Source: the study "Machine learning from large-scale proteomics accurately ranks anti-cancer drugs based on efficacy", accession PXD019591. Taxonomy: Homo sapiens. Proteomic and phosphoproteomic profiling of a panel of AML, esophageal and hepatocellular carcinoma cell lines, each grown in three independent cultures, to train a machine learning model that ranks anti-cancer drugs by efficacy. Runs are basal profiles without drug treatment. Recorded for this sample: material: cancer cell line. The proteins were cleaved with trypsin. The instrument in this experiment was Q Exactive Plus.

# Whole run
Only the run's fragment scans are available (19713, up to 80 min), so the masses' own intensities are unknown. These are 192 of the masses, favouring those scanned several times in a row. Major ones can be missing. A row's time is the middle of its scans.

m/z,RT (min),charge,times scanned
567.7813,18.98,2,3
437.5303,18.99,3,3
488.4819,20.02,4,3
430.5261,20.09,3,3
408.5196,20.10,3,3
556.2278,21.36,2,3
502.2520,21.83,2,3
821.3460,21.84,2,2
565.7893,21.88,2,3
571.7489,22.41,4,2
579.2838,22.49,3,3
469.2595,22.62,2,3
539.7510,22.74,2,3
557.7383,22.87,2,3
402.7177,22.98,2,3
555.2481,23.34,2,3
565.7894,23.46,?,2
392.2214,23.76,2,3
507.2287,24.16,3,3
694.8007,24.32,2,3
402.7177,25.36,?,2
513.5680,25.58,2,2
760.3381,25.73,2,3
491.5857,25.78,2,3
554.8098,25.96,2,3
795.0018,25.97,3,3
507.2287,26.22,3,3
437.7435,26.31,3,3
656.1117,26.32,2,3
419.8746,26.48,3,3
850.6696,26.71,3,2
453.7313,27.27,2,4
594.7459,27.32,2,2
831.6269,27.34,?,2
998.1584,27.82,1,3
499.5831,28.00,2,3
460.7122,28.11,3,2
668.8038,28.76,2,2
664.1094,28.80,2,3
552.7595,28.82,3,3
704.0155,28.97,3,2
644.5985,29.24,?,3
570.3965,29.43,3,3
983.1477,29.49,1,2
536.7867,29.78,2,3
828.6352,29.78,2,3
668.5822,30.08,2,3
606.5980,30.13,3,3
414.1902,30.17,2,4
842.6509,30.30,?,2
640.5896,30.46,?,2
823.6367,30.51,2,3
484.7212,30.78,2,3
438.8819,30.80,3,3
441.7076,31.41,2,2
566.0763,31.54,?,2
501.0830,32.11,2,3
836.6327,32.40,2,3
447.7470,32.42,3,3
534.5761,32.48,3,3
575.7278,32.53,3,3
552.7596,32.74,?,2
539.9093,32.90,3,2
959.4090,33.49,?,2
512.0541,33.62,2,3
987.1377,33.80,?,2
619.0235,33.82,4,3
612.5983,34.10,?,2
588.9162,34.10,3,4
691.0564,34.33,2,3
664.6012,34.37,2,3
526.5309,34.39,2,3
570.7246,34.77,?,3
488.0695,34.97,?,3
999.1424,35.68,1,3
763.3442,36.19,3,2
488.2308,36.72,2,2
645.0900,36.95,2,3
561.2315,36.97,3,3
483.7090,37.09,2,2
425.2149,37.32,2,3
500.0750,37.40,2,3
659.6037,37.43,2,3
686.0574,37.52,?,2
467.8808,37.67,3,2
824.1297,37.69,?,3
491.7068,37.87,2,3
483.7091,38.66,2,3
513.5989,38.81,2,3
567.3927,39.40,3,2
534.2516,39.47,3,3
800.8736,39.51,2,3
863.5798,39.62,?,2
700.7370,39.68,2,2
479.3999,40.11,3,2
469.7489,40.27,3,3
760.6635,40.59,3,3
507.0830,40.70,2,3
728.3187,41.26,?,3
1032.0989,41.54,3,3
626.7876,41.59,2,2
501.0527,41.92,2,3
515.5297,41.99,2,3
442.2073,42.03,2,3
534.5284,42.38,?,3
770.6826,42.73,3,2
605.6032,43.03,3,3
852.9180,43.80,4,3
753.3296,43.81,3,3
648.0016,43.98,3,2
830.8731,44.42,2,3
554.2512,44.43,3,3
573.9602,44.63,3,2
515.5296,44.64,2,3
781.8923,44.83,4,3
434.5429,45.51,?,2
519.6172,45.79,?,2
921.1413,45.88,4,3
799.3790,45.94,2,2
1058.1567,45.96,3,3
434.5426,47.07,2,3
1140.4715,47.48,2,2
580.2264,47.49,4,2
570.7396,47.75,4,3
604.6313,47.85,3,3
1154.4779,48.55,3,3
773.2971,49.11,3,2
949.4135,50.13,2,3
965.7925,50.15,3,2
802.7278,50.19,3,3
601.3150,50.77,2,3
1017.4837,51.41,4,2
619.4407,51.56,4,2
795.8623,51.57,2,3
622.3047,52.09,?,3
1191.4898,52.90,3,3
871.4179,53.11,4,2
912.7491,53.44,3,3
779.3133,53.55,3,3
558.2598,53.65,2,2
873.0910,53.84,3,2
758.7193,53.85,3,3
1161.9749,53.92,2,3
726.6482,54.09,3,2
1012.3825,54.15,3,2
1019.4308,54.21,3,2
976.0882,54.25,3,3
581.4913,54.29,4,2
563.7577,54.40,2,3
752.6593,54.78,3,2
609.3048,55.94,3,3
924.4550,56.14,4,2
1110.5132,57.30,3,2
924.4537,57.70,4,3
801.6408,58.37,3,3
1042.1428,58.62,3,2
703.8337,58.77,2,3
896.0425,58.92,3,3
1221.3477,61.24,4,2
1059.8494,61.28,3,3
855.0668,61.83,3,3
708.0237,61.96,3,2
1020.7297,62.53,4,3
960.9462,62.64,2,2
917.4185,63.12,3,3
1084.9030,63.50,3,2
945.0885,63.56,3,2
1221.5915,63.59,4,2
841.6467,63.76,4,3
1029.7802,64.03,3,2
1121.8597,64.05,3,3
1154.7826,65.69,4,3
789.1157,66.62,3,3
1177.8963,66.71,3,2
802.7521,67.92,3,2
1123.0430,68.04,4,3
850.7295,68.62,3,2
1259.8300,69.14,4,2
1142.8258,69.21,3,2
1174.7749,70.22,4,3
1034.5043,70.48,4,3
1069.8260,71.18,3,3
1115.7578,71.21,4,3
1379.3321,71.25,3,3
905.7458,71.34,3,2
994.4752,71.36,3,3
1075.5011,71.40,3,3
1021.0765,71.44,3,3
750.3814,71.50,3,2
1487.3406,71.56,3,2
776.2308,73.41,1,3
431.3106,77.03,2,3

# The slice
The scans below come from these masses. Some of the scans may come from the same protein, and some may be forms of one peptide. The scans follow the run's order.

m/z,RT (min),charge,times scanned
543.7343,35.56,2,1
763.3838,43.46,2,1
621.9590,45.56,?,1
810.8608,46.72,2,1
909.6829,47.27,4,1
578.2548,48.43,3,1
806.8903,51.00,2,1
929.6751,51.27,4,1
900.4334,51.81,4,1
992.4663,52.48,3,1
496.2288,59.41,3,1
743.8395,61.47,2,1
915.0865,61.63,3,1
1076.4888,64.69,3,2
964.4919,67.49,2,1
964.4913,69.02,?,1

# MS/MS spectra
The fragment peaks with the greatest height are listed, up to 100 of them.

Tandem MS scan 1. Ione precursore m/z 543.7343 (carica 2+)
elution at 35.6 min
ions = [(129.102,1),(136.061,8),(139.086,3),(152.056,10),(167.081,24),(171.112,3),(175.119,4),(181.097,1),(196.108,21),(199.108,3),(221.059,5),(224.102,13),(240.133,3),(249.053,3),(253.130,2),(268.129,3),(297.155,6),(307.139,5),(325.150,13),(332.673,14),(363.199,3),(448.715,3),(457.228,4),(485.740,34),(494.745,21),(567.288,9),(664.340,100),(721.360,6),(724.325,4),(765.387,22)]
Fragment ions: 175.119 (y1+), 363.199 (y3+), 567.288 (y5+), 664.340 (y6+), 332.673 (y6++), 765.387 (y7+), 224.102 (b3-H3PO4+), 325.150 (b4-H3PO4+), 494.745 (precursor-H3PO4++), 171.112 (int PT-CO), 181.097 (int PT-H2O), 199.108 (int PT)
First choice: GS[Phospho]PTPGFSTR 0.98

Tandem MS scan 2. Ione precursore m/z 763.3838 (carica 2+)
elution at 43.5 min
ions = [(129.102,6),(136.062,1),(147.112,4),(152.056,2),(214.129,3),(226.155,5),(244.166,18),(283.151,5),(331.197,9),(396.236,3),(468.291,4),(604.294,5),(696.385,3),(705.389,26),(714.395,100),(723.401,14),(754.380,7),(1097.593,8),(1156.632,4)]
Fragment ions: 147.112 (y1+), 244.166 (y2+), 331.197 (y3+), 604.294 (y6+), 214.129 (b2+), 129.102 (y1-H2O+), 226.155 (y2-H2O+), 283.151 (b3-H3PO4+), 396.236 (b4-H3PO4+), 1097.593 (b11-H3PO4+), 714.395 (precursor-H3PO4++), 754.380 (precursor-H2O++)
First choice: RGS[Phospho]LTLTISGESPK 0.90

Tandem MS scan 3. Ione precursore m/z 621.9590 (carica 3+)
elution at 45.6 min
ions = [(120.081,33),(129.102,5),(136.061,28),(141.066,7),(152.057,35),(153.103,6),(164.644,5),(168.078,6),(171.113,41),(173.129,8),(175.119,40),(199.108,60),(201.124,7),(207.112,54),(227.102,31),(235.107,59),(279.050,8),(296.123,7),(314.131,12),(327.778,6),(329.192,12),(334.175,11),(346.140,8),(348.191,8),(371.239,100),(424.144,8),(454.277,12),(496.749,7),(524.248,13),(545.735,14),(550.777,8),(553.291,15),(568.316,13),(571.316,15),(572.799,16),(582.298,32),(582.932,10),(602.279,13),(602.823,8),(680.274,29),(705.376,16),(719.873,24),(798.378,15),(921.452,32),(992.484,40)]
Fragment ions: 175.119 (y1+), 371.239 (y3+), 545.735 (y9++), 602.279 (y10++), 199.108 (b2+), 454.277 (y4-H3PO4+), 568.316 (y5-H3PO4+), 705.376 (y6-H3PO4+), 921.452 (y8-H3PO4+), 992.484 (y9-H3PO4+), 496.749 (y9-H3PO4++), 553.291 (y10-H3PO4++), 602.823 (y11-H3PO4++), 719.873 (y13-H3PO4++), 171.113 (a2+), 207.112 (int SF-CO), 227.102 (int PE), 235.107 (int SF), 296.123 (int PES-H2O), 314.131 (int PES), 334.175 (int SFV), 120.081 (imm(F))
First choice: TPESFVLASEHNT[Phospho]PVR 0.99

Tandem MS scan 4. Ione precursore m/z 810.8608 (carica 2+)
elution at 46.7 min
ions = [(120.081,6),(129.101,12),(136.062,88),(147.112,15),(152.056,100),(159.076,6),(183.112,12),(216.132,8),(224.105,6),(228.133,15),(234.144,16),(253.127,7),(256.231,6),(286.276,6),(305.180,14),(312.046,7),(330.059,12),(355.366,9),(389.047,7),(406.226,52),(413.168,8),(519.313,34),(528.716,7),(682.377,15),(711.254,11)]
Fragment ions: 147.112 (y1+), 234.144 (y2+), 305.180 (y3+), 406.226 (y4+), 519.313 (y5+), 682.377 (y6+), 228.133 (b2+), 129.101 (y1-H2O+), 216.132 (y2-H2O+), 413.168 (b4-NH3+)
First choice: INSDDS[Phospho]NLYLTASK 0.60; INS[Phospho]DDSNLYLTASK 0.40
These differ only in where the modification sits.

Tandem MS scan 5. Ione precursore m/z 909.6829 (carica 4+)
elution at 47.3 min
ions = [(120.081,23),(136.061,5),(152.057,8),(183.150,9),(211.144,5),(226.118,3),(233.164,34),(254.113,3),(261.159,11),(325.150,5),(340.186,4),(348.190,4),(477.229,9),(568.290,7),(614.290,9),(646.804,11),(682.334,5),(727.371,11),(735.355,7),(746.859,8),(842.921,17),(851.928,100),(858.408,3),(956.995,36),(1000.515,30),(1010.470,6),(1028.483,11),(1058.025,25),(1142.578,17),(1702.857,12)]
Fragment ions: 477.229 (y4+), 614.290 (y5+), 727.371 (y6+), 682.334 (y13++), 746.859 (y14++), 1702.857 (y16+), 851.928 (y16++), 568.290 (y16+++), 956.995 (y18++), 1000.515 (y19++), 1058.025 (y20++), 261.159 (b2+), 348.190 (b3+), 858.408 (b8+), 842.921 (y16-H2O++), 1028.483 (b10-H3PO4+), 233.164 (a2+), 183.150 (int PL-CO), 211.144 (int PL), 226.118 (int PQ), 340.186 (int PLE), 120.081 (imm(F))
First choice: FLSAQSHSTS[Phospho]PQGLDSPLPLEGSGAHQVLHNESK 0.70; FLSAQSHST[Phospho]SPQGLDSPLPLEGSGAHQVLHNESK 0.15
These differ only in where the modification sits.

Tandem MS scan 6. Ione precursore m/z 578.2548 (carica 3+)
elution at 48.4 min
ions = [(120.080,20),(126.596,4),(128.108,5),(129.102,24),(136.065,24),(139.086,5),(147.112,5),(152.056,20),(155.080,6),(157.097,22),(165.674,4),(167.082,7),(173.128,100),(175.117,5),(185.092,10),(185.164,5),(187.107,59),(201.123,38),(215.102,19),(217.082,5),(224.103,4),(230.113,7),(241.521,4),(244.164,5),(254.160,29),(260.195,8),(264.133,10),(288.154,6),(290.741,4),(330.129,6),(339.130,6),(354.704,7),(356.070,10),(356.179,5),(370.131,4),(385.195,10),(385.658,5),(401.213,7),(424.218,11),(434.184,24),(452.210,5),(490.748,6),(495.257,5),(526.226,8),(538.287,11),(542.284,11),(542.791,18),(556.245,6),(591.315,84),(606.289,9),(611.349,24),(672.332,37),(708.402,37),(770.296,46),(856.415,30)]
Fragment ions: 175.117 (y1+), 401.213 (y3+), 611.349 (y5+), 708.402 (y6+), 354.704 (y6++), 215.102 (b2+), 330.129 (b3+), 495.257 (y9-H3PO4++), 187.107 (a2+)
First choice: DVDVSEDS[Phospho]PPPLPER picked at isotope +1 0.75; DVDVS[Phospho]EDSPPPLPER picked at isotope +1 0.05
These differ only in where the modification sits.

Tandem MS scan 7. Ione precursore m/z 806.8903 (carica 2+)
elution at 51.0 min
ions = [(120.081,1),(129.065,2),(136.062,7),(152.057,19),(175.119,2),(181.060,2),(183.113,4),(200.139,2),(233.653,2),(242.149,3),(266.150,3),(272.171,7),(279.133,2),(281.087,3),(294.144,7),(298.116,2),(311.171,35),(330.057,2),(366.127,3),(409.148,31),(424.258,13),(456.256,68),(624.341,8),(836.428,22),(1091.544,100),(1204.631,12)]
Fragment ions: 175.119 (y1+), 272.171 (y2+), 456.256 (y4+), 836.428 (y8+), 1091.544 (y11+), 1204.631 (y12+), 281.087 (b2+), 409.148 (b3+), 183.113 (b2-H3PO4+), 311.171 (b3-H3PO4+), 424.258 (b4-H3PO4+), 242.149 (int LQ), 266.150 (int PAP)
First choice: S[Phospho]LQLPASPAPDPSPR 0.99

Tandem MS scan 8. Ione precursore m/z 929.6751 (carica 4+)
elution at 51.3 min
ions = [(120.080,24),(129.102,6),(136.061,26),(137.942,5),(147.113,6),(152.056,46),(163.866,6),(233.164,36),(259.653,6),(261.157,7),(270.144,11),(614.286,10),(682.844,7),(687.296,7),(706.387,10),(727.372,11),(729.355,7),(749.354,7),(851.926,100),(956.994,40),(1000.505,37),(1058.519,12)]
Fragment ions: 147.113 (y1+), 614.286 (y5+), 727.372 (y6+), 851.926 (y16++), 956.994 (y18++), 1000.505 (y19++), 261.157 (b2+), 129.102 (y1-H2O+), 233.164 (a2+), 120.080 (imm(F))
First choice: FLS[Phospho]AQSHSTS[Phospho]PQGLDSPLPLEGSGAHQVLHNESK 0.15; FLSAQS[Phospho]HSTS[Phospho]PQGLDSPLPLEGSGAHQVLHNESK 0.10; FLSAQSHS[Phospho]TS[Phospho]PQGLDSPLPLEGSGAHQVLHNESK 0.10; FLSAQSHST[Phospho]S[Phospho]PQGLDSPLPLEGSGAHQVLHNESK 0.05
These differ only in where the modification sits.

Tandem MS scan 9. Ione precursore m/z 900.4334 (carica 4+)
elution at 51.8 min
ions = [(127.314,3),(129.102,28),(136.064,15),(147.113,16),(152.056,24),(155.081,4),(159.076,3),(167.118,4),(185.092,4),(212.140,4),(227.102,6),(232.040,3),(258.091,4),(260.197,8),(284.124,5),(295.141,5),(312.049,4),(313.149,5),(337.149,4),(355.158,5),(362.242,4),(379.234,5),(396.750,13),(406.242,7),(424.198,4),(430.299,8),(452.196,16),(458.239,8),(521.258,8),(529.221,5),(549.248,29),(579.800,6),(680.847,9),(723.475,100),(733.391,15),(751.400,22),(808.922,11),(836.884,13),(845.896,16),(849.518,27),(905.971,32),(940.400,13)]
Fragment ions: 147.113 (y1+), 260.197 (y2+), 430.299 (y4+), 723.475 (y7+), 362.242 (y7++), 680.847 (y13++), 751.400 (b7+), 845.896 (b17++), 129.102 (y1-H2O+), 396.750 (y8-H3PO4++), 849.518 (y9-H3PO4+), 579.800 (y11-H2O++), 808.922 (y16-H3PO4++), 905.971 (y18-H3PO4++), 355.158 (b3-H2O+), 227.102 (b4-NH3++), 733.391 (b7-H2O+), 836.884 (b17-H2O++), 155.081 (int GP), 159.076 (int GT), 185.092 (int PS), 258.091 (int PC[Carbamidomethyl]), 284.124 (int EGP), 295.141 (int PSQ-H2O), 313.149 (int PSQ), 379.234 (int PPLA), 452.196 (int PPPC[Carbamidomethyl]), 529.221 (int PSGGTE), 549.248 (int PPPPC[Carbamidomethyl])
First choice: EDKPPLAPSGGTEGPEQPPPPC[Carbamidomethyl]PSQTGS[Phospho]PPVGLIK 0.85

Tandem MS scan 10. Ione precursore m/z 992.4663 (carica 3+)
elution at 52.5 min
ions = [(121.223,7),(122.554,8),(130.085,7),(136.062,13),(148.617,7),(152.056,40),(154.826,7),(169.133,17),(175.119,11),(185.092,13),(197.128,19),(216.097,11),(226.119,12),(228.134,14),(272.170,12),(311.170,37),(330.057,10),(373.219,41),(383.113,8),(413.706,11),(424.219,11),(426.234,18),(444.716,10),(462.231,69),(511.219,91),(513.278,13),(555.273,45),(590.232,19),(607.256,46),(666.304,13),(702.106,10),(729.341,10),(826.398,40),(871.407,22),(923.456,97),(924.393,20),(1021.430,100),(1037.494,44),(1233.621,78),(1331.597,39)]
Fragment ions: -
First choice: no reliable match

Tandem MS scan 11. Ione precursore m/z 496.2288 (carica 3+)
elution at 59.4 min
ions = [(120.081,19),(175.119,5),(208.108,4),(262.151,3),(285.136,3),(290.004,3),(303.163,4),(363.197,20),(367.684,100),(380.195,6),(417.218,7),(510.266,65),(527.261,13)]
Fragment ions: 175.119 (y1+), 262.151 (y2+), 363.197 (y3+), 510.266 (y4+), 380.195 (b3+), 527.261 (b4+), 285.136 (int HF), 120.081 (imm(F))
First choice: [Acetyl]-SIHFSS[Phospho]PVFTSR 0.80; [Acetyl]-SIHFS[Phospho]SPVFTSR 0.15
These differ only in where the modification sits.

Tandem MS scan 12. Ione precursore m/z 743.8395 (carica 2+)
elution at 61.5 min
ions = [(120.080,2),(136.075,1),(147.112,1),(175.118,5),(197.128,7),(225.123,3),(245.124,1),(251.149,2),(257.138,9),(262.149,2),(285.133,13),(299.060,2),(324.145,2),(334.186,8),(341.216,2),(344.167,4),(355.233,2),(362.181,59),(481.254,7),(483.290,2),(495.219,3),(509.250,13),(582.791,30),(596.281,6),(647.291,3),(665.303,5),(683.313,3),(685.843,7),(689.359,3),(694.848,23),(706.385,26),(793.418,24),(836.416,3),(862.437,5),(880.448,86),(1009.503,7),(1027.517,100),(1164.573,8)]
Fragment ions: 175.118 (y1+), 262.149 (y2+), 706.385 (y6+), 793.418 (y7+), 880.448 (y8+), 1027.517 (y9+), 1164.573 (y10+), 582.791 (y10++), 245.124 (y2-NH3+), 689.359 (y6-NH3+), 862.437 (y8-H2O+), 1009.503 (y9-H2O+), 225.123 (b2-H3PO4+), 362.181 (b3-H3PO4+), 509.250 (b4-H3PO4+), 596.281 (b5-H3PO4+), 683.313 (b6-H3PO4+), 694.848 (precursor-H3PO4++), 197.128 (int PV), 251.149 (int IH), 257.138 (int HF-CO), 285.133 (int HF), 120.080 (imm(F))
First choice: [Acetyl]-S[Phospho]IHFSSPVFTSR 0.99

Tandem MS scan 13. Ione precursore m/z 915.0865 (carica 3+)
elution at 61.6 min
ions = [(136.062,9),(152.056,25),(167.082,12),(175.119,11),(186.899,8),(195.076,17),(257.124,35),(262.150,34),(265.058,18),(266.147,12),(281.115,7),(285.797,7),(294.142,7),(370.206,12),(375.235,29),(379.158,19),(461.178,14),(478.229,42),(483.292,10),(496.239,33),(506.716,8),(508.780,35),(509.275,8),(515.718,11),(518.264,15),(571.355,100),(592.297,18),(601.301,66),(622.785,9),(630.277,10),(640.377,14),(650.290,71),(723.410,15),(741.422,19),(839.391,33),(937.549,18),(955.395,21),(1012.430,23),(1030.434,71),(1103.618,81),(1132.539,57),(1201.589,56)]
Fragment ions: 175.119 (y1+), 262.150 (y2+), 375.235 (y3+), 571.355 (y5+), 518.264 (y9++), 650.290 (y11++), 1030.434 (b10+), 640.377 (y6-H3PO4+), 741.422 (y7-H3PO4+), 937.549 (y9-H3PO4+), 1201.589 (y11-H3PO4+), 601.301 (y11-H3PO4++), 496.239 (b5-H2O+), 955.395 (b9-H2O+), 1012.430 (b10-H2O+), 265.058 (int PS[Phospho]), 461.178 (int PS[Phospho]PV)
First choice: EPTSVSENEGISTIPS[Phospho]PVTS[Phospho]PVLSR 0.90

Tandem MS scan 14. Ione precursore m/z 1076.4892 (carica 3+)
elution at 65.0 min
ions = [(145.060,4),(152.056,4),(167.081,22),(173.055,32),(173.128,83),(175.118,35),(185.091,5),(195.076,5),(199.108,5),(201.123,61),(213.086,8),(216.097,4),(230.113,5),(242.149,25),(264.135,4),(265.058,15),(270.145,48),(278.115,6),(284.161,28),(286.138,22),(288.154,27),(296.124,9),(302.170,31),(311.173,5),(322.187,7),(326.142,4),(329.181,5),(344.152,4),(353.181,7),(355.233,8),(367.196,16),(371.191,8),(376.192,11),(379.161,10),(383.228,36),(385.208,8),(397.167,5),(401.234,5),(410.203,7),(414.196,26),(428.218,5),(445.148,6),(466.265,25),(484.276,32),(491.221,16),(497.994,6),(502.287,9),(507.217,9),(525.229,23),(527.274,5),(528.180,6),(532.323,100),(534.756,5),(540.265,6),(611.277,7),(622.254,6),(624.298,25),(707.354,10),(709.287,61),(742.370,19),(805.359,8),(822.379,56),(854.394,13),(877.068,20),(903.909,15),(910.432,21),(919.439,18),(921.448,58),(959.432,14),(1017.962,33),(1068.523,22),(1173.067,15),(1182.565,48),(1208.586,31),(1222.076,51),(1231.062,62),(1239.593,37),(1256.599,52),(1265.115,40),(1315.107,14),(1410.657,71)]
Fragment ions: 175.118 (y1+), 322.187 (y2+), 532.323 (y4+), 903.909 (y15++), 1017.962 (y17++), 201.123 (b2+), 288.154 (b3+), 401.234 (b4+), 502.287 (b5+), 1068.523 (y9-H3PO4+), 534.756 (y9-H3PO4++), 919.439 (y16-H3PO4++), 959.432 (y16-H2O++), 1182.565 (y21-H3PO4++), 270.145 (b3-H2O+), 383.228 (b4-H2O+), 484.276 (b5-H2O+), 173.128 (a2+), 284.161 (int SLT-H2O), 302.170 (int SLT), 311.173 (int TQV-H2O), 329.181 (int TQV), 540.265 (int PDLVD)
First choice: TVSLTPS[Phospho]PTTQVETPDLVDHDNTS[Phospho]PLFR 0.60; TVSLTPS[Phospho]PTTQVET[Phospho]PDLVDHDNTSPLFR 0.10; TVSLTPS[Phospho]PTTQVETPDLVDHDNT[Phospho]SPLFR 0.10
These differ only in where the modification sits.

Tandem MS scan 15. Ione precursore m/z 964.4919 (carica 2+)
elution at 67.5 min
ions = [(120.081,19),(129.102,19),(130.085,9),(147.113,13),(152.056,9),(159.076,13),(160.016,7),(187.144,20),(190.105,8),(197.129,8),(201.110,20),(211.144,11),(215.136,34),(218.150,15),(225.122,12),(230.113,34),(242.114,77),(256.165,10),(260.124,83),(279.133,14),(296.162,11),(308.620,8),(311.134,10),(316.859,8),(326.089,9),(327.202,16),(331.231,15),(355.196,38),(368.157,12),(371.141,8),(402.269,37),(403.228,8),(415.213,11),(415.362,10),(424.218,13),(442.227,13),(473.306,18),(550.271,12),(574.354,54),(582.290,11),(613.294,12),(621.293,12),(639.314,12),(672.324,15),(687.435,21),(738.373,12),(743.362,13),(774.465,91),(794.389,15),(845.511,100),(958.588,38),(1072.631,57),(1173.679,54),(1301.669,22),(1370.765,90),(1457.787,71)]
Fragment ions: 147.113 (y1+), 218.150 (y2+), 331.231 (y3+), 402.269 (y4+), 473.306 (y5+), 574.354 (y6+), 687.435 (y7+), 774.465 (y8+), 845.511 (y9+), 958.588 (y10+), 1072.631 (y11+), 1173.679 (y12+), 159.076 (b2+), 260.124 (b3+), 129.102 (y1-H2O+), 130.085 (y1-NH3+), 1370.765 (y15-H3PO4+), 1457.787 (y16-H3PO4+), 242.114 (b3-H2O+), 355.196 (b4-H2O+), 442.227 (b5-H2O+), 187.144 (int TL-CO), 197.129 (int TL-H2O), 215.136 (int TL), 256.165 (int AAL), 327.202 (int AALA)
First choice: SATLSGS[Phospho]ATNLASLTAALAK 0.95; SATLS[Phospho]GSATNLASLTAALAK 0.05
These differ only in where the modification sits.

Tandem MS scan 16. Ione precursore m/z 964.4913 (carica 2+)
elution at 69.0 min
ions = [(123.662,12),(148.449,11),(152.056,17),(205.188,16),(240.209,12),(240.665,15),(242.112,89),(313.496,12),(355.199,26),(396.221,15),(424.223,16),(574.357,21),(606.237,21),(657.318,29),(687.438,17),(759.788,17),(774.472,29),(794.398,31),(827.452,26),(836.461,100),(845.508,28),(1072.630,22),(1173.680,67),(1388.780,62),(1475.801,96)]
The same precursor as scan 15, but 2 min later. A modification may sit on another residue here, which would move the fragments between the two sites. Shared peaks include scan 15's y6+, y7+, y8+, y9+, y11+ and y12+.
Fragment ions: 574.357 (y6+), 687.438 (y7+), 774.472 (y8+), 845.508 (y9+), 1072.630 (y11+), 1173.680 (y12+), 1388.780 (y15+), 1475.801 (y16+), 836.461 (y18-H2O++), 242.112 (b3-H3PO4+), 355.199 (b4-H3PO4+), 657.318 (b8-H3PO4+)
First choice: S[Phospho]ATLSGSATNLASLTAALAK 0.65; SAT[Phospho]LSGSATNLASLTAALAK 0.20
These differ only in where the modification sits.

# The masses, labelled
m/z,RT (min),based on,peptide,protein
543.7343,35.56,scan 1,GS[Phospho]PTPGFSTR,FAM83H
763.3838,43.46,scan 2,RGS[Phospho]LTLTISGESPK,FAM83H
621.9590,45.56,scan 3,TPESFVLASEHNT[Phospho]PVR,PTPN12
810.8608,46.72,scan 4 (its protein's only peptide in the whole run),INSDDS[Phospho]NLYLTASK (site uncertain),RAB34 (rests on one peptide)
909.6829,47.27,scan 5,FLSAQSHSTS[Phospho]PQGLDSPLPLEGSGAHQVLHNESK (site uncertain),FAM83H
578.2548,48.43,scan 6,DVDVSEDS[Phospho]PPPLPER picked at isotope +1 (uncertain),"PTPN12, if the peptide is right"
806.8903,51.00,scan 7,S[Phospho]LQLPASPAPDPSPR,PLEKHA6
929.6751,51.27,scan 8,FLS[Phospho]AQSHSTS[Phospho]PQGLDSPLPLEGSGAHQVLHNESK (only a guess),"FAM83H, if the peptide is right"
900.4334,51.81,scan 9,EDKPPLAPSGGTEGPEQPPPPC[Carbamidomethyl]PSQTGS[Phospho]PPVGLIK,ATXN2L
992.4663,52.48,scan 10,unknown,-
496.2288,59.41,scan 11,[Acetyl]-SIHFSS[Phospho]PVFTSR (site uncertain),KRT7 (or a close relative)
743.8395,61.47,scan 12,[Acetyl]-S[Phospho]IHFSSPVFTSR,KRT7 (or a close relative)
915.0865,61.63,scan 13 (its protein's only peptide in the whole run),EPTSVSENEGISTIPS[Phospho]PVTS[Phospho]PVLSR,DDHD1 (rests on one peptide)
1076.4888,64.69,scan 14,TVSLTPS[Phospho]PTTQVETPDLVDHDNTS[Phospho]PLFR (site uncertain),PTPN12
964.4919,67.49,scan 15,SATLSGS[Phospho]ATNLASLTAALAK (site uncertain),KIF13B
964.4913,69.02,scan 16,S[Phospho]ATLSGSATNLASLTAALAK (site uncertain),KIF13B

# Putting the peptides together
- Scans 1, 2 and 5: 3 peptides of Protein FAM83H (FAM83H, Q6ZRV2). These scans cover residues 835-868, 880-889 and 934-947 of its 1179 residues. Scan 8 may belong here too.
- Scans 3 and 14: 2 peptides of Tyrosine-protein phosphatase non-receptor type 12 (PTPN12, Q05209). These scans cover residues 565-592 and 681-696 of its 780 residues. Scan 6 may belong here too.